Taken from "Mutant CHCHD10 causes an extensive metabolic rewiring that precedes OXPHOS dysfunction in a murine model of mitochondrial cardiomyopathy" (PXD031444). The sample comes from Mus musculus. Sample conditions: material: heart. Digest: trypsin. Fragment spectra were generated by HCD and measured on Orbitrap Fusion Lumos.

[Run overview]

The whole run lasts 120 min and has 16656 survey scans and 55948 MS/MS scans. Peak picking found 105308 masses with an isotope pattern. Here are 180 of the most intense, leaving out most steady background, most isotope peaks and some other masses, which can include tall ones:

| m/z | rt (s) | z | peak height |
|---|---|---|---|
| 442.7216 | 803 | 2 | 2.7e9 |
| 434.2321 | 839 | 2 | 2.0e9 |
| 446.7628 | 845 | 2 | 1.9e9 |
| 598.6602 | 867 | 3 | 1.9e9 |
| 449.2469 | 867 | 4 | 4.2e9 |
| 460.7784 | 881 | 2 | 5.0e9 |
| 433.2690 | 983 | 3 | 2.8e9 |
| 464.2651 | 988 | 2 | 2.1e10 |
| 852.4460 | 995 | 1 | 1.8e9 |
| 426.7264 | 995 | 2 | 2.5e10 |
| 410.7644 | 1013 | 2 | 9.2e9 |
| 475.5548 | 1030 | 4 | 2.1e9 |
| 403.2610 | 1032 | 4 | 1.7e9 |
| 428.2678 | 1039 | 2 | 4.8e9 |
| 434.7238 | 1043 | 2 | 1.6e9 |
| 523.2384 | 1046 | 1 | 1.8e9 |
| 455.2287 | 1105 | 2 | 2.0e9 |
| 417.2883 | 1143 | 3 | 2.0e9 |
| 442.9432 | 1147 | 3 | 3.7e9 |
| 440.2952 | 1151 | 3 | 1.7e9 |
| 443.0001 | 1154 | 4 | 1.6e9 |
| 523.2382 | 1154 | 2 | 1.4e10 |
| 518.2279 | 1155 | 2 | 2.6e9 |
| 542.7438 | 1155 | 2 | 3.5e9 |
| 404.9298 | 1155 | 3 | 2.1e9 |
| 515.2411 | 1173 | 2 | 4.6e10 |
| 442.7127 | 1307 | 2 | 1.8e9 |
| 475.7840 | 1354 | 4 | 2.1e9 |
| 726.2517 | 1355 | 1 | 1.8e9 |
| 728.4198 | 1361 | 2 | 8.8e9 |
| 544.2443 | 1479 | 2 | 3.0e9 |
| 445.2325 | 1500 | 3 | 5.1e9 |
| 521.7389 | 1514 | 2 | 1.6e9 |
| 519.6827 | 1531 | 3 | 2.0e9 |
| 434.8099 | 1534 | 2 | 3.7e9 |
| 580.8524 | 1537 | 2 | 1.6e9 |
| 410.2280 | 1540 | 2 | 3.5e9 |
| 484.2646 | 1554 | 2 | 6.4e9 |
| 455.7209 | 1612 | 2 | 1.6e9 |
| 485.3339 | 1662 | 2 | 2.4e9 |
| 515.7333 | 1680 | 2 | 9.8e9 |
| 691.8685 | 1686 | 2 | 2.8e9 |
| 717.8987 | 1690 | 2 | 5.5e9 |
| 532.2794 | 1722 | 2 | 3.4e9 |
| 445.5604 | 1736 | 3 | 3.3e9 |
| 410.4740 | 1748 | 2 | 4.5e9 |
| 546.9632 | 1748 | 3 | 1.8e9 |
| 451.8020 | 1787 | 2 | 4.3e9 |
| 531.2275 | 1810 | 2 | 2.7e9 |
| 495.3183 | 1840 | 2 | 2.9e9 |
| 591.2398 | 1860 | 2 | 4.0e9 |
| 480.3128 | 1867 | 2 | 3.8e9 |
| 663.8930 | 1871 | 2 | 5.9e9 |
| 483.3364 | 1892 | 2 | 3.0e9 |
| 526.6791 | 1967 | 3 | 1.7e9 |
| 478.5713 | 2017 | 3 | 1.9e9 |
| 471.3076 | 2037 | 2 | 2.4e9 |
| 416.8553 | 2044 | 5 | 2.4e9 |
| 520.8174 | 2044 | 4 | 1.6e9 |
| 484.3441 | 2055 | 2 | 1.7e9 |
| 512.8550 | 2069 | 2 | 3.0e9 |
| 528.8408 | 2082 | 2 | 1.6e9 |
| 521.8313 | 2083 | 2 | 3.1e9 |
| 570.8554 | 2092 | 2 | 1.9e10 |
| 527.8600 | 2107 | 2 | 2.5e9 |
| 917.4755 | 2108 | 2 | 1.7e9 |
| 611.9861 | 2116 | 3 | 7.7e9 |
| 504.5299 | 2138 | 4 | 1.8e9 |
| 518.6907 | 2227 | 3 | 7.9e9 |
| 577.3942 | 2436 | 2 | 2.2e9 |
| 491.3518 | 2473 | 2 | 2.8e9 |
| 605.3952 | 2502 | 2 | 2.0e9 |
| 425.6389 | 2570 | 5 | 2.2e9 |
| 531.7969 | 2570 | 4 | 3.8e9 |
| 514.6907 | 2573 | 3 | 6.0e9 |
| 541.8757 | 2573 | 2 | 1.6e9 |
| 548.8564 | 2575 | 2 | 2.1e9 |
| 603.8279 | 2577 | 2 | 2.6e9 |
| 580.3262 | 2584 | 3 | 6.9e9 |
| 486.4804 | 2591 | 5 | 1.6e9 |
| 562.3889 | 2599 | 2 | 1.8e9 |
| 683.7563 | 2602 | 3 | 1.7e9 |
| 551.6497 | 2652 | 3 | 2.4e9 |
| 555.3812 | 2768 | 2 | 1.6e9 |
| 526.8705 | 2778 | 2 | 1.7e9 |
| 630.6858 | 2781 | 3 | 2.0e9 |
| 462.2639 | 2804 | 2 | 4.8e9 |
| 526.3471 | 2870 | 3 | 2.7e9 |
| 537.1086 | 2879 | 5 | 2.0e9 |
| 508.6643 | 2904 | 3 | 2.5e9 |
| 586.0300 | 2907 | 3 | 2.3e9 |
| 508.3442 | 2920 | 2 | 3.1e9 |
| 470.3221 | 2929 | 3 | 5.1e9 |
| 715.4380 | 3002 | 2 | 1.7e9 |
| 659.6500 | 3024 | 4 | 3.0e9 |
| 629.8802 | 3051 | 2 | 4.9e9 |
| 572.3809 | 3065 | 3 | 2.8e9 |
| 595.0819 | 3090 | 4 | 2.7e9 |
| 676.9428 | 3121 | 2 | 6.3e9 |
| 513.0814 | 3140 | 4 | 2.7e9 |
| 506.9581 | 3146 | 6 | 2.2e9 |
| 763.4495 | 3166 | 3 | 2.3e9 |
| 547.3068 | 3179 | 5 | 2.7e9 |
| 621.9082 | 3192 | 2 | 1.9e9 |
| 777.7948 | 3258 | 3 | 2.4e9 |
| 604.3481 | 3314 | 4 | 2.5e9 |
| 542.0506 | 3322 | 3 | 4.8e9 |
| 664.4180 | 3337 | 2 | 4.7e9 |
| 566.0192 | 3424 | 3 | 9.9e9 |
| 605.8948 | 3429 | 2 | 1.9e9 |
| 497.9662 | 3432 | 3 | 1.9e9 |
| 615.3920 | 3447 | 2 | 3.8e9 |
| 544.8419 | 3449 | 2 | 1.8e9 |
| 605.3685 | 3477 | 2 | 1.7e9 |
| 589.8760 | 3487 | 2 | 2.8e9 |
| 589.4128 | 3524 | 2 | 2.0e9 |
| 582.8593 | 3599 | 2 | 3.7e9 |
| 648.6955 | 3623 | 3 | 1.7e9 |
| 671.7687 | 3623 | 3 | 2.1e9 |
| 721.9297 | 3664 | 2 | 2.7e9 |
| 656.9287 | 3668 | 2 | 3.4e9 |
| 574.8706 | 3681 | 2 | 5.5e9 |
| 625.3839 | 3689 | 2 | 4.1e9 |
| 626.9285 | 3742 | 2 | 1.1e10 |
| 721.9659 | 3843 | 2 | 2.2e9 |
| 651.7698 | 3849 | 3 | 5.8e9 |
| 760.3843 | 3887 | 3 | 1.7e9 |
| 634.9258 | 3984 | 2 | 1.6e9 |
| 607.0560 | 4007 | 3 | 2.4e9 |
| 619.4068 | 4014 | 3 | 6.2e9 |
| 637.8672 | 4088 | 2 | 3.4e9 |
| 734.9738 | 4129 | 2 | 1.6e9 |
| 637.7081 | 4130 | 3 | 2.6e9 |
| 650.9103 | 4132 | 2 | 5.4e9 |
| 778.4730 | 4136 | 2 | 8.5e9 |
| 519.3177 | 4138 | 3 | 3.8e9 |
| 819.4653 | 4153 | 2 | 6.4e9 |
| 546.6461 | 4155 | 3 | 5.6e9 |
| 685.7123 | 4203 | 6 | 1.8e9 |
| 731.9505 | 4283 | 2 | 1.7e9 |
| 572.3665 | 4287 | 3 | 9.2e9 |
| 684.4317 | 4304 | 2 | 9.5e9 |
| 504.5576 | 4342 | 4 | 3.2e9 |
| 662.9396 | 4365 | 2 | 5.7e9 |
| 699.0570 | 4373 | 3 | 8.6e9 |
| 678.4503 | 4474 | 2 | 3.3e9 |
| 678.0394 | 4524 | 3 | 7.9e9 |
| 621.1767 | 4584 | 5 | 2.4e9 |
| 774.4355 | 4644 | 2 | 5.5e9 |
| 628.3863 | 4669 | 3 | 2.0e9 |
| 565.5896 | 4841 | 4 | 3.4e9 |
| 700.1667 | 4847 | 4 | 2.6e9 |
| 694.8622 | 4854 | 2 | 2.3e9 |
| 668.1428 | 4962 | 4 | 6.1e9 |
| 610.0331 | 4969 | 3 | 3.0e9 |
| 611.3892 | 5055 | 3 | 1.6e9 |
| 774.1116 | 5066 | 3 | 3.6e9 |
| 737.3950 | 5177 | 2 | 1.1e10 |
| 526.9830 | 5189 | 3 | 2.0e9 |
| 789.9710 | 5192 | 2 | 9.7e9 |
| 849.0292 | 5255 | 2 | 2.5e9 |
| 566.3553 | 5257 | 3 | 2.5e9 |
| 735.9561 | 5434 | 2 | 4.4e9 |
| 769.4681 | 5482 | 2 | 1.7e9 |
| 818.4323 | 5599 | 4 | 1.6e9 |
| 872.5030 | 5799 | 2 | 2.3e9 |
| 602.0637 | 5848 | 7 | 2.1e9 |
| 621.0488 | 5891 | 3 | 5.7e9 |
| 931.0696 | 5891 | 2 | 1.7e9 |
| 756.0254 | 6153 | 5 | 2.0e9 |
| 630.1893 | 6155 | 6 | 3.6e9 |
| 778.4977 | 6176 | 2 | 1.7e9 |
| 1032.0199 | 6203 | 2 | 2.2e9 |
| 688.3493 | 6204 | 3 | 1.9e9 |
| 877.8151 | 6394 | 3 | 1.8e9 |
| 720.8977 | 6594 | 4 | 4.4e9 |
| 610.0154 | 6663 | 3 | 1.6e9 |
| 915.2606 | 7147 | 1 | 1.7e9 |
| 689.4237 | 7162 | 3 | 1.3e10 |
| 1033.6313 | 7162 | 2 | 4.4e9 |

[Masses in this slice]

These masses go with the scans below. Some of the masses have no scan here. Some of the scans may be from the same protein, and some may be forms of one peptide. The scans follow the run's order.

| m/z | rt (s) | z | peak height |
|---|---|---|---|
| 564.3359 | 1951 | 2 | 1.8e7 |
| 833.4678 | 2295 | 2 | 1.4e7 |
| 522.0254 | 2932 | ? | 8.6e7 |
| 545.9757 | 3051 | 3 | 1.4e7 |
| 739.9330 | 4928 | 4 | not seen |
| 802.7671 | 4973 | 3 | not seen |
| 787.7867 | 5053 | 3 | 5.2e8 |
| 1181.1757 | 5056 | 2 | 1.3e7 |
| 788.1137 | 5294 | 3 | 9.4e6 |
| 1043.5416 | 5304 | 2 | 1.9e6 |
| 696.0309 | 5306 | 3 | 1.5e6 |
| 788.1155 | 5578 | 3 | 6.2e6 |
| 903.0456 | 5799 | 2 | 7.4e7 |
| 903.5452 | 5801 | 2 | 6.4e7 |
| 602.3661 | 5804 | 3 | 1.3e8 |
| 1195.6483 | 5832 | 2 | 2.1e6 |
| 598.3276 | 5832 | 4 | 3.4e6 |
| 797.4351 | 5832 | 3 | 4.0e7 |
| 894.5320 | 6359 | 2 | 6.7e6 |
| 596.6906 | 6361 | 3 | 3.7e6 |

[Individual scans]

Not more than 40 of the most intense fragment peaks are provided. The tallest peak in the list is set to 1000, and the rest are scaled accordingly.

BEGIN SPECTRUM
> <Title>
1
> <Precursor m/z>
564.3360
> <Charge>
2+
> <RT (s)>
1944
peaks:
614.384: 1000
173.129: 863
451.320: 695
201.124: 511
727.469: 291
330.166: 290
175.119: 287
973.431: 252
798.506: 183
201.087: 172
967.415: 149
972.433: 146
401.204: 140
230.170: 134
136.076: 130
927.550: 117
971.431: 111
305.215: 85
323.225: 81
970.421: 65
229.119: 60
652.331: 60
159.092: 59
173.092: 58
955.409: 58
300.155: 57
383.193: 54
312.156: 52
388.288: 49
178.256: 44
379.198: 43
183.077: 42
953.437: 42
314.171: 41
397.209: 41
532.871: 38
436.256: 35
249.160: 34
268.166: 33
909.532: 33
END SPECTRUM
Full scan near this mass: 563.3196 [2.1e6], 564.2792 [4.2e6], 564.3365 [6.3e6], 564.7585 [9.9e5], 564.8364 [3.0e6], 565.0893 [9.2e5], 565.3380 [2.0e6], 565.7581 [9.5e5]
Ions assigned:
* 451.320 = y1
* 614.384 = y2
* 727.469 = y3
* 798.506 = y4
* 927.550 = y5
* 201.124 = b2
* 330.166 = b3
* 401.204 = b4
* 909.532 = y5-H2O
* 312.156 = b3-H2O
* 383.193 = b4-H2O
* 173.129 = a2
* 173.092 = internal EA-CO
* 183.077 = internal EA-H2O
* 201.087 = internal EA
* 229.119 = internal VE
* 300.155 = internal VEA
* 314.171 = internal EAL
* 136.076 = immonium Y
* 305.215 = intact tag
Assignment: TVEALYK(tmtpro)
Match confidence: 98%

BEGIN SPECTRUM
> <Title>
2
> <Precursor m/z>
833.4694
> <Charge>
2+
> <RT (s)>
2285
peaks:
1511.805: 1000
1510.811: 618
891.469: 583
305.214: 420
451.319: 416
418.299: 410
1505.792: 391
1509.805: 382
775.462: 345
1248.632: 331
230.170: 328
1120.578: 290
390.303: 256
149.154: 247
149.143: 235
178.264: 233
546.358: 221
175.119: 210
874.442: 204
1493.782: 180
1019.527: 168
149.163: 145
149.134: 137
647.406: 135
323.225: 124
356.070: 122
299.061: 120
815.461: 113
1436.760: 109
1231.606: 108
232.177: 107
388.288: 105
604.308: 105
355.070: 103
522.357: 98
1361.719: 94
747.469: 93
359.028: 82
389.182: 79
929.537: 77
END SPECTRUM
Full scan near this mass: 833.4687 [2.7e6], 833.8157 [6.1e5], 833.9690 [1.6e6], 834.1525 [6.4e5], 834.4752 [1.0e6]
Ions assigned:
* 175.119 = y1
* 891.469 = y8
* 1019.527 = y9
* 1120.578 = y10
* 1248.632 = y11
* 418.299 = b1
* 546.358 = b2
* 647.406 = b3
* 775.462 = b4
* 929.537 = b6
* 874.442 = y8-NH3
* 1231.606 = y11-NH3
* 390.303 = a1
* 747.469 = a4
* 389.182 = internal PGYA
* 305.214 = intact tag
Assignment: (tmtpro)-IQTQPGYANTLR
Match confidence: 99%

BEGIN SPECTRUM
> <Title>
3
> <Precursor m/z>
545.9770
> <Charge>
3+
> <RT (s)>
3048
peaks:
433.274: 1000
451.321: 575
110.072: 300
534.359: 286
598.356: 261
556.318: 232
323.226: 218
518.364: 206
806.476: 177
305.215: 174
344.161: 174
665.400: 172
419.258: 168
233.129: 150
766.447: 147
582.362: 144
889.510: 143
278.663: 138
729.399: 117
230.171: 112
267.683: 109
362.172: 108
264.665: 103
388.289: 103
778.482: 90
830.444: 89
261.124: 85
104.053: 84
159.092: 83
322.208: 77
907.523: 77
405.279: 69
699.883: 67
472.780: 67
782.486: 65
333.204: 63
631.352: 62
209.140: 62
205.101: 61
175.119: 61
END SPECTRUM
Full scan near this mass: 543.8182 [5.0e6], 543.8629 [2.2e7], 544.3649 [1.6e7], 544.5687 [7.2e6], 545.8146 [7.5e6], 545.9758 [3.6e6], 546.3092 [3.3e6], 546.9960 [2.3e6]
Ions assigned:
* 451.321 = y1
* 598.356 = y2
* 729.399 = y3
* 830.444 = y4
* 433.274 = b1
* 806.476 = b4
* 907.523 = b5
* 534.359 = y2-CH4SO
* 665.400 = y3-CH4SO
* 766.447 = y4-CH4SO
* 889.510 = b5-H2O
* 405.279 = a1
* 518.364 = a2
* 778.482 = a4
* 233.129 = internal PY-CO
* 261.124 = internal PY
* 344.161 = internal PYT-H2O
* 362.172 = internal PYT
* 104.053 = immonium M
* 305.215 = intact tag
Assignment: (tmtpro)-QIPYTMM(ox)K(tmtpro)
Match confidence: 60%
Runners-up: (tmtpro)-QIPYTM(ox)MK(tmtpro) (40%)

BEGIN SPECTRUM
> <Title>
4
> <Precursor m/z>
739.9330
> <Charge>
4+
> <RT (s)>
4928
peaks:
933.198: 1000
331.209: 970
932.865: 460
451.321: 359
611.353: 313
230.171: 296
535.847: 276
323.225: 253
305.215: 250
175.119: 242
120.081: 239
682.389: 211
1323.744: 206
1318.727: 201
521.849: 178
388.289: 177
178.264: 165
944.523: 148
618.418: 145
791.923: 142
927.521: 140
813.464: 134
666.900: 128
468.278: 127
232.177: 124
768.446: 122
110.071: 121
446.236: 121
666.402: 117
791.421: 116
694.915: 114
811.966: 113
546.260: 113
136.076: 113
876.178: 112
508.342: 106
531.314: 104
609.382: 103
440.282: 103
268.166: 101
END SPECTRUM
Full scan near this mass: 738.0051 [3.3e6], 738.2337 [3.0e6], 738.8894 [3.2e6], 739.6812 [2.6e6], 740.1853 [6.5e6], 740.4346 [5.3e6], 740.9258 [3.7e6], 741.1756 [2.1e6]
Ions assigned:
* 175.119 = y1
* 331.209 = y3
* 446.236 = y4
* 813.464 = y12 2+
* 468.278 = b1
* 535.847 = b4 2+
* 609.382 = b5 2+
* 666.402 = b6 2+
* 694.915 = b7 2+
* 768.446 = b8 2+
* 811.966 = b9 2+
* 876.178 = b15 3+
* 440.282 = a1
* 120.081 = immonium F
* 136.076 = immonium Y
* 305.215 = intact tag
* 666.900 = b6 2+ 13C
Assignment: (tmtpro)-YK(tmtpro)GIFNGFSITLK(tmtpro)EDGVR
Match confidence: 99%

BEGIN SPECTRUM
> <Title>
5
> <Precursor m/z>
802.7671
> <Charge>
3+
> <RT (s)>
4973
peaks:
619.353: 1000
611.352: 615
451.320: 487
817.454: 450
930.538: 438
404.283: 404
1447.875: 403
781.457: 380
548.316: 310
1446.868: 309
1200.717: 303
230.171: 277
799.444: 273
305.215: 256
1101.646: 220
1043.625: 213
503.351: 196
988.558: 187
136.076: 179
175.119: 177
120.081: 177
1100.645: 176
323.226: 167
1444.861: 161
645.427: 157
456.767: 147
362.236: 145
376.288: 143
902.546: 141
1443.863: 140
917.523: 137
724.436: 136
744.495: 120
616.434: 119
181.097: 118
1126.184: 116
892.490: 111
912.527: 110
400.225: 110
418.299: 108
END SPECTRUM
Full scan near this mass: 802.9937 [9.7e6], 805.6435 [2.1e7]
Ions assigned:
* 451.320 = y1
* 611.352 = y2
* 724.436 = y3
* 781.457 = y4
* 362.236 = b1
* 548.316 = b2
* 619.353 = b3
* 817.454 = b5
* 930.538 = b6
* 1043.625 = b7
* 1100.645 = b8
* 892.490 = y5-NH3
* 799.444 = b5-H2O
* 912.527 = b6-H2O
* 902.546 = a6
* 136.076 = immonium Y
* 305.215 = intact tag
* 1101.646 = b8 13C
Assignment: (tmtpro)-GWAPTLIGYSM(ox)QGLC(cam)K(tmtpro)
Match confidence: 99%

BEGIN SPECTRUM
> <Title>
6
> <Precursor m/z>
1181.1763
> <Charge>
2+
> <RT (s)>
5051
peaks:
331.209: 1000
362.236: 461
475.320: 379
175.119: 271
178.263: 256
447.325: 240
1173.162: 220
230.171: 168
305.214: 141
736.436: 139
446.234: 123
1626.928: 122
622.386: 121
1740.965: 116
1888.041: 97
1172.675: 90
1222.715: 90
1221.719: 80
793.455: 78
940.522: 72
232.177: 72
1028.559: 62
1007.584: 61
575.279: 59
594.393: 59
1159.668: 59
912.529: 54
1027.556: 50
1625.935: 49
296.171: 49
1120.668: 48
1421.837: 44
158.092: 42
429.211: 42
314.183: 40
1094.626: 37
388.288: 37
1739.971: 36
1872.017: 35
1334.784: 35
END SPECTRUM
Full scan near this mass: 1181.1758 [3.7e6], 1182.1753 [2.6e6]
Relative to scan 4, the neutral mass is about 595.36 Da lighter. The peaks in common include that scan's y1, y3 and y4.
Ions assigned:
* 175.119 = y1
* 331.209 = y3
* 446.234 = y4
* 575.279 = y5
* 1007.584 = y6
* 1120.668 = y7
* 1221.719 = y8
* 1334.784 = y9
* 1421.837 = y10
* 1625.935 = y12
* 1739.971 = y13
* 362.236 = b1
* 475.320 = b2
* 622.386 = b3
* 736.436 = b4
* 793.455 = b5
* 940.522 = b6
* 1027.556 = b7
* 158.092 = y1-NH3
* 314.183 = y3-NH3
* 429.211 = y4-NH3
* 447.325 = a2
* 594.393 = a3
* 912.529 = a6
* 1172.675 = prec-NH3 2+
* 305.214 = intact tag
* 1028.559 = b7 13C
* 1222.715 = y8 13C
Assignment: (tmtpro)-GIFNGFSITLK(tmtpro)EDGVR
Match confidence: 99%

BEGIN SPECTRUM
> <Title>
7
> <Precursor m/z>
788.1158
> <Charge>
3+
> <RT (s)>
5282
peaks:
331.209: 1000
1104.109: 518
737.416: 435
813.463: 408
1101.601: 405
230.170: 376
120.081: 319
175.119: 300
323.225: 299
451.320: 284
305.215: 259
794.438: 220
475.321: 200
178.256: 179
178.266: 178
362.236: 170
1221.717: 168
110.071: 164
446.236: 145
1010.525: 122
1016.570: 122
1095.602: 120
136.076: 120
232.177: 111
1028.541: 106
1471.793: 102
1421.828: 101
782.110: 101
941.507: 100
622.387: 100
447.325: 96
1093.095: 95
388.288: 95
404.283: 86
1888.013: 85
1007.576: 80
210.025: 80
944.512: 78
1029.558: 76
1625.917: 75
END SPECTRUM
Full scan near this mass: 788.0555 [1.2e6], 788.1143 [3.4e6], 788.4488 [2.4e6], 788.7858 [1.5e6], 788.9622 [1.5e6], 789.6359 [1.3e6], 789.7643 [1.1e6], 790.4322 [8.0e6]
Against scan 6, this peptide measures about 0.99 Da heavier. Recurring here: that scan's b3, y1, y3, y4, y6, y8, y10 and y12. Shifted by that mass: scan 6's b4 to 737.416, b5 to 794.438, b6 to 941.507, b7 to 1028.541.
Ions assigned:
* 175.119 = y1
* 331.209 = y3
* 446.236 = y4
* 1007.576 = y6
* 1221.717 = y8
* 1421.828 = y10
* 1625.917 = y12
* 813.463 = y12 2+
* 1888.013 = y14
* 944.512 = y14 2+
* 362.236 = b1
* 475.321 = b2
* 622.387 = b3
* 737.416 = b4
* 794.438 = b5
* 941.507 = b6
* 1028.541 = b7
* 1016.570 = b13 2+
* 1010.525 = b7-H2O
* 447.325 = a2
* 782.110 = prec-H2O 3+
* 120.081 = immonium F
* 305.215 = intact tag
Assignment: (tmtpro)-GIFN(deam)GFSITLK(tmtpro)EDGVR
Match confidence: 99%

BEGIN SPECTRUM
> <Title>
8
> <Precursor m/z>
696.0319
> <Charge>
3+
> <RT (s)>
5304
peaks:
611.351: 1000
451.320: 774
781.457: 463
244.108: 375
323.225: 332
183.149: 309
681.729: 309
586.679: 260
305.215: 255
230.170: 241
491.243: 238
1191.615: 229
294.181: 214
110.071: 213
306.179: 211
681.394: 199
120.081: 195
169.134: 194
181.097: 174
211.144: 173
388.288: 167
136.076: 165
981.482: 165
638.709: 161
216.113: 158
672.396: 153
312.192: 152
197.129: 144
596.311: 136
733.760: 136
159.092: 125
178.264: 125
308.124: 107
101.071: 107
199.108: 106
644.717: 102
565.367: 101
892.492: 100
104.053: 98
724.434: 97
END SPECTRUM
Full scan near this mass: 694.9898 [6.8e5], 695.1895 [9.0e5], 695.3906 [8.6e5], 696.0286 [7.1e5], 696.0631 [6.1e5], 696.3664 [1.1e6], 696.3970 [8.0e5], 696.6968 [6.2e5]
Relative to scan 5, this peptide measures about 320.21 Da lighter. Recurring here: that scan's y1, y2, y3 and y4.
Ions assigned:
* 451.320 = y1
* 611.351 = y2
* 306.179 = y2 2+
* 724.434 = y3
* 781.457 = y4
* 244.108 = b2
* 892.492 = y5-NH3
* 216.113 = a2
* 294.181 = internal PTL-H2O
* 308.124 = internal GYS
* 312.192 = internal PTL
* 101.071 = immonium Q
* 104.053 = immonium M
* 136.076 = immonium Y
* 159.092 = immonium W
* 305.215 = intact tag
Assignment: GWAPTLIGYSMQGLC(cam)K(tmtpro)
Match confidence: 90%

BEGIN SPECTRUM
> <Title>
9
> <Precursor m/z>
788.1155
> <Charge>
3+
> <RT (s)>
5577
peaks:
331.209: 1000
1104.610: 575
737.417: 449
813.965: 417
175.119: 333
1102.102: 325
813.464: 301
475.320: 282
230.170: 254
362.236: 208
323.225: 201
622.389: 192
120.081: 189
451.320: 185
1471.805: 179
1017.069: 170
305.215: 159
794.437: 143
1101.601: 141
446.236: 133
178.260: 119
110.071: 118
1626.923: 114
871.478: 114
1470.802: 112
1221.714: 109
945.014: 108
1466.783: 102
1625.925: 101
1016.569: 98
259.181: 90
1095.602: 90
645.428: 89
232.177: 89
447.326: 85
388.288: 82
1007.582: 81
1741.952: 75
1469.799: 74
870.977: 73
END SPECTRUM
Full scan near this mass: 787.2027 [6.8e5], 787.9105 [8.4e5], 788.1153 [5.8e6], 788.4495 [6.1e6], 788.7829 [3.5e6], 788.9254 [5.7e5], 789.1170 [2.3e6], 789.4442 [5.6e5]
The same precursor as scan 7, but 5 min later. Recurring here: scan 7's b13 2+, y1, y3, y4, y6, y8, y12 and y12 2+.
Ions assigned:
* 175.119 = y1
* 331.209 = y3
* 446.236 = y4
* 1007.582 = y6
* 1221.714 = y8
* 1625.925 = y12
* 813.464 = y12 2+
* 870.977 = y13 2+
* 362.236 = b1
* 475.320 = b2
* 622.389 = b3
* 737.417 = b4
* 794.437 = b5
* 1016.569 = b13 2+
* 447.326 = a2
* 120.081 = immonium F
* 305.215 = intact tag
* 813.965 = y12 2+ 13C
* 871.478 = y13 2+ 13C
* 1017.069 = b13 2+ 13C
* 1626.923 = y12 13C
Assignment: (tmtpro)-GIFN(deam)GFSITLK(tmtpro)EDGVR
Match confidence: 99%

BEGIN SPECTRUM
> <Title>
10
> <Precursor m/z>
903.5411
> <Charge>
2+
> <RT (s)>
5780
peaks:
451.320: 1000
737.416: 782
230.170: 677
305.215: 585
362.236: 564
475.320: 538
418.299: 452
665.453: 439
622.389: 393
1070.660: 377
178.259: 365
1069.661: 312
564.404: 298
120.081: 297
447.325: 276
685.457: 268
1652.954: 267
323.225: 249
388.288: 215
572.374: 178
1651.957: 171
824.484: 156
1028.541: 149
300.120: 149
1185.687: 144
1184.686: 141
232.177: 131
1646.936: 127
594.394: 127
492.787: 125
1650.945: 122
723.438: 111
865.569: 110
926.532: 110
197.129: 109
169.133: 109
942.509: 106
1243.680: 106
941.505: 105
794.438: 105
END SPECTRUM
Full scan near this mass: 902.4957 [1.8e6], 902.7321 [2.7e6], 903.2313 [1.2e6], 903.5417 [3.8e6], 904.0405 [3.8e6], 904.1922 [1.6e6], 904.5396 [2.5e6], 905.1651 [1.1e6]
Against scan 9, this peptide measures about 556.26 Da lighter. Shared peaks include that scan's b1, b2, b3, b4 and b5. Moved by the same mass: that scan's y6 to 451.320 (y1 here), y8 to 665.453 (y3 here), y12 to 1069.661 (y7 here).
Ions assigned:
* 451.320 = y1
* 564.404 = y2
* 665.453 = y3
* 865.569 = y5
* 1069.661 = y7
* 1184.686 = y8
* 362.236 = b1
* 475.320 = b2
* 622.389 = b3
* 737.416 = b4
* 794.438 = b5
* 941.505 = b6
* 1028.541 = b7
* 447.325 = a2
* 594.394 = a3
* 120.081 = immonium F
* 305.215 = intact tag
* 942.509 = b6 13C
* 1070.660 = y7 13C
* 1185.687 = y8 13C
Assignment: (tmtpro)-GIFN(deam)GFSITLK(tmtpro)
Match confidence: 99%

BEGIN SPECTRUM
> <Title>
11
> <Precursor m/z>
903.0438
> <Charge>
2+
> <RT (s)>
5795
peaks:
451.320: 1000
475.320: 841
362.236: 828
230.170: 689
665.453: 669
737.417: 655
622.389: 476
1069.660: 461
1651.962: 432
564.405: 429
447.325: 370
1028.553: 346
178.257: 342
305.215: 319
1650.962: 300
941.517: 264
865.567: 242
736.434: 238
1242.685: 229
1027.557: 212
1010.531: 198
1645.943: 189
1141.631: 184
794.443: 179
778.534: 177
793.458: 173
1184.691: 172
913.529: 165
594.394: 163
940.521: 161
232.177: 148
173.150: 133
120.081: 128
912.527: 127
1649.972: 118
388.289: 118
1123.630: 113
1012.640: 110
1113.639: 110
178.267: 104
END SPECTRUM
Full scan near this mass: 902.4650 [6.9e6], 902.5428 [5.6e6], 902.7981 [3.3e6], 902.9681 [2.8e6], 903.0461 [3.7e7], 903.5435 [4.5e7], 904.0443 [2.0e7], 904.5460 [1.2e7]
Compared with scan 10, the neutral mass is about 0.99 Da lighter. Shared peaks include that scan's b1, b2, b3, y1, y2, y3, y5 and y7. Shifted by that mass: that scan's b4 to 736.434, b5 to 793.458, b6 to 940.521, b7 to 1027.557.
Ions assigned:
* 451.320 = y1
* 564.405 = y2
* 665.453 = y3
* 778.534 = y4
* 865.567 = y5
* 1012.640 = y6
* 1069.660 = y7
* 362.236 = b1
* 475.320 = b2
* 622.389 = b3
* 736.434 = b4
* 793.458 = b5
* 940.521 = b6
* 1027.557 = b7
* 1010.531 = b7-NH3
* 447.325 = a2
* 594.394 = a3
* 912.527 = a6
* 120.081 = immonium F
* 305.215 = intact tag
Assignment: (tmtpro)-GIFNGFSITLK(tmtpro)
Match confidence: 99%

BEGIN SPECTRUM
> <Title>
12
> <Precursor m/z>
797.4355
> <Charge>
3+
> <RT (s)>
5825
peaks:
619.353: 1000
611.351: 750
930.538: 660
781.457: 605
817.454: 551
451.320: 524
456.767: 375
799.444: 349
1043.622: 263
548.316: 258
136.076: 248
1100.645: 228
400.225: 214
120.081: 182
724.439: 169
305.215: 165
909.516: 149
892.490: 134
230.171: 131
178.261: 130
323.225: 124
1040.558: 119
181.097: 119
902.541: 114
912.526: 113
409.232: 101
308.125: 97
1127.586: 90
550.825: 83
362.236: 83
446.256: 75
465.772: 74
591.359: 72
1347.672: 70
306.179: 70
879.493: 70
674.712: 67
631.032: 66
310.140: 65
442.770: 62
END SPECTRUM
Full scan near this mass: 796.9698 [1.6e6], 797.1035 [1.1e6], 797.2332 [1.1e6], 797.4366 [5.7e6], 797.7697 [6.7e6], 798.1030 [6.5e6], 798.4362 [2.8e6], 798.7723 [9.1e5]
Against scan 8, this peptide measures about 304.21 Da heavier. Shared peaks include that scan's y1, y2, y2 2+, y3 and y4. Shifted by that mass: scan 8's b2 to 548.316.
Ions assigned:
* 451.320 = y1
* 611.351 = y2
* 306.179 = y2 2+
* 724.439 = y3
* 781.457 = y4
* 909.516 = y5
* 1040.558 = y6
* 1127.586 = y7
* 1347.672 = y9
* 362.236 = b1
* 548.316 = b2
* 619.353 = b3
* 817.454 = b5
* 930.538 = b6
* 1043.622 = b7
* 1100.645 = b8
* 892.490 = y5-NH3
* 799.444 = b5-H2O
* 912.526 = b6-H2O
* 591.359 = a3
* 902.541 = a6
* 308.125 = internal GYS
* 136.076 = immonium Y
* 305.215 = intact tag
Assignment: (tmtpro)-GWAPTLIGYSMQGLC(cam)K(tmtpro)
Match confidence: 99%

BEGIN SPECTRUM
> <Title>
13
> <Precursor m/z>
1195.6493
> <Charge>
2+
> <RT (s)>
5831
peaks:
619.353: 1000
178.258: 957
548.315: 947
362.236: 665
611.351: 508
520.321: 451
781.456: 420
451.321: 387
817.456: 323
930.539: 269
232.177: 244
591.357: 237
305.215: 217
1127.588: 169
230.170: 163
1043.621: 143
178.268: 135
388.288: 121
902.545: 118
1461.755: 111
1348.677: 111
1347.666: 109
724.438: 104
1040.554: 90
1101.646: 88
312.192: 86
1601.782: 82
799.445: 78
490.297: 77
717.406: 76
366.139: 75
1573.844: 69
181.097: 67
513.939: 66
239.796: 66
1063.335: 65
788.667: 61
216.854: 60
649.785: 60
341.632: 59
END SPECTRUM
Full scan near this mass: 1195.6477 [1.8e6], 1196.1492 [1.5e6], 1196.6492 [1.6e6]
The same neutral mass as scan 12, at another charge and at about the same time. Shared peaks include scan 12's b7, y1, y2, y3, y4, y6, y7 and y9.
Ions assigned:
* 451.321 = y1
* 611.351 = y2
* 724.438 = y3
* 781.456 = y4
* 1040.554 = y6
* 1127.588 = y7
* 1347.666 = y9
* 1573.844 = y11
* 362.236 = b1
* 548.315 = b2
* 619.353 = b3
* 817.456 = b5
* 930.539 = b6
* 1043.621 = b7
* 799.445 = b5-H2O
* 520.321 = a2
* 591.357 = a3
* 902.545 = a6
* 312.192 = internal PTL
* 305.215 = intact tag
* 1348.677 = y9 13C
Assignment: (tmtpro)-GWAPTLIGYSMQGLC(cam)K(tmtpro)
Match confidence: 99%

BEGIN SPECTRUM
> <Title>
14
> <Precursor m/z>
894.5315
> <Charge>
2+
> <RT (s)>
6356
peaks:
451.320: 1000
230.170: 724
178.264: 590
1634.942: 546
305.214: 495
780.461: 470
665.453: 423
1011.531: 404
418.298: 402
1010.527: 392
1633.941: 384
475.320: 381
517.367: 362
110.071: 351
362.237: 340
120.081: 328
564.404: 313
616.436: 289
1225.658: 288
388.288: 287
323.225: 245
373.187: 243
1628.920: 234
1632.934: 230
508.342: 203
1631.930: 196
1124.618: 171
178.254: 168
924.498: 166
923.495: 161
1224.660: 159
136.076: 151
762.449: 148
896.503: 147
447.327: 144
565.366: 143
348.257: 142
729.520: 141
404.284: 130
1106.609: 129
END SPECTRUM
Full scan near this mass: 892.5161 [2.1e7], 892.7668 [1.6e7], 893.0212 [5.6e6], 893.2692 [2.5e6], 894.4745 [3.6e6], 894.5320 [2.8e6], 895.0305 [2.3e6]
Compared with scan 11, this peptide measures about 17.02 Da lighter. Shared peaks include scan 11's b1, b2, y1, y2 and y3. Moved by the same mass: scan 11's b6 to 923.495, b7 to 1010.527.
Ions assigned:
* 451.320 = y1
* 564.404 = y2
* 665.453 = y3
* 362.237 = b1
* 475.320 = b2
* 923.495 = b6
* 1010.527 = b7
* 1224.660 = b9
* 447.327 = a2
* 120.081 = immonium F
* 305.214 = intact tag
* 924.498 = b6 13C
* 1011.531 = b7 13C
Assignment: (tmtpro)-GIFN(-nh3)GFSITLK(tmtpro)
Match confidence: 70%
Runners-up: anything else (30%)

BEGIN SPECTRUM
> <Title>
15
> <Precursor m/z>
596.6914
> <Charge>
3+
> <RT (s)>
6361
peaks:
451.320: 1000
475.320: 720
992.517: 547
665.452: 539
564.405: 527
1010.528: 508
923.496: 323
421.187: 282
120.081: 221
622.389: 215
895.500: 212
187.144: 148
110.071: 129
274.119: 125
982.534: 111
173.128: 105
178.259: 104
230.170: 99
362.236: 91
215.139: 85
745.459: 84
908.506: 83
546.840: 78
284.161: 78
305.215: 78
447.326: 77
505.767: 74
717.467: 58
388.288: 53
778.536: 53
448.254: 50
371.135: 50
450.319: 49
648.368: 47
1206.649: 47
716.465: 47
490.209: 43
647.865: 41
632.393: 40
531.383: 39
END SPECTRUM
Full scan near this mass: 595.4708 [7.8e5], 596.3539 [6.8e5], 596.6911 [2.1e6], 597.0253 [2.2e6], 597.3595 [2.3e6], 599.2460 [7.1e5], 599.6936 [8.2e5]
Against scan 11, this peptide measures about 17.02 Da lighter. The peaks in common include scan 11's b1, b2, b3, y1, y2, y3 and y4. Moved by the same mass: scan 11's b6 to 923.496, b7 to 1010.528.
Ions assigned:
* 451.320 = y1
* 564.405 = y2
* 665.452 = y3
* 778.536 = y4
* 362.236 = b1
* 475.320 = b2
* 622.389 = b3
* 923.496 = b6
* 1010.528 = b7
* 648.368 = y9-H2O 2+
* 992.517 = b7-H2O
* 1206.649 = b9-H2O
* 447.326 = a2
* 895.500 = a6
* 982.534 = a7
* 187.144 = internal IT-CO
* 215.139 = internal IT
* 120.081 = immonium F
* 305.215 = intact tag
Assignment: (tmtpro)-GIFN(-nh3)GFSITLK(tmtpro)
Match confidence: 70%
Runners-up: anything else (30%)

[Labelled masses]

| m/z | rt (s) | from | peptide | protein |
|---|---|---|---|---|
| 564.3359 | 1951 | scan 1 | TVEALYK(tmtpro) | Slc25a3 |
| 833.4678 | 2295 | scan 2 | (tmtpro)-IQTQPGYANTLR | Slc25a3 |
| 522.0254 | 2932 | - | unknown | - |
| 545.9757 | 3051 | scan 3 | (tmtpro)-QIPYTMM(ox)K(tmtpro) (site uncertain) | Slc25a3 |
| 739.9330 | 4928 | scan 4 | (tmtpro)-YK(tmtpro)GIFNGFSITLK(tmtpro)EDGVR | Slc25a3 |
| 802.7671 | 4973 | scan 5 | (tmtpro)-GWAPTLIGYSM(ox)QGLC(cam)K(tmtpro) | Slc25a3 |
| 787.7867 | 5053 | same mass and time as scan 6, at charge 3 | (tmtpro)-GIFNGFSITLK(tmtpro)EDGVR | Slc25a3 |
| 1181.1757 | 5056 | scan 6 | (tmtpro)-GIFNGFSITLK(tmtpro)EDGVR | Slc25a3 |
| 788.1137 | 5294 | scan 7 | (tmtpro)-GIFN(deam)GFSITLK(tmtpro)EDGVR | Slc25a3 |
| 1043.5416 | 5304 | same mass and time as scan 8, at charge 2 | GWAPTLIGYSMQGLC(cam)K(tmtpro) | Slc25a3 |
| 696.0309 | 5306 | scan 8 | GWAPTLIGYSMQGLC(cam)K(tmtpro) | Slc25a3 |
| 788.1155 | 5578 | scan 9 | (tmtpro)-GIFN(deam)GFSITLK(tmtpro)EDGVR | Slc25a3 |
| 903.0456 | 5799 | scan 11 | (tmtpro)-GIFNGFSITLK(tmtpro) | Slc25a3 |
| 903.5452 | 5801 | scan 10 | (tmtpro)-GIFN(deam)GFSITLK(tmtpro) | Slc25a3 |
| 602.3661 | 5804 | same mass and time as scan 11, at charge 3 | (tmtpro)-GIFNGFSITLK(tmtpro) | Slc25a3 |
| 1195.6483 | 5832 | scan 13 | (tmtpro)-GWAPTLIGYSMQGLC(cam)K(tmtpro) | Slc25a3 |
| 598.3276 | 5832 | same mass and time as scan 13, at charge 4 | (tmtpro)-GWAPTLIGYSMQGLC(cam)K(tmtpro) | Slc25a3 |
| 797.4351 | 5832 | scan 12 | (tmtpro)-GWAPTLIGYSMQGLC(cam)K(tmtpro) | Slc25a3 |
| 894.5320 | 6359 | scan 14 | (tmtpro)-GIFN(-nh3)GFSITLK(tmtpro) (uncertain) | Slc25a3, if the peptide is right |
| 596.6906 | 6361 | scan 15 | (tmtpro)-GIFN(-nh3)GFSITLK(tmtpro) (uncertain) | Slc25a3, if the peptide is right |

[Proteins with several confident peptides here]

- Scans 1, 2, 3, 4, 5, 6, 7, 8, 9, 10, 11, 12 and 13: 7 peptides of Solute carrier family 25 member 3 (Slc25a3, Q8VEM8). These scans cover residues 95-112, 117-132, 185-196, 222-229 and 236-242 of its 357 residues. Scans 14 and 15 may belong here too.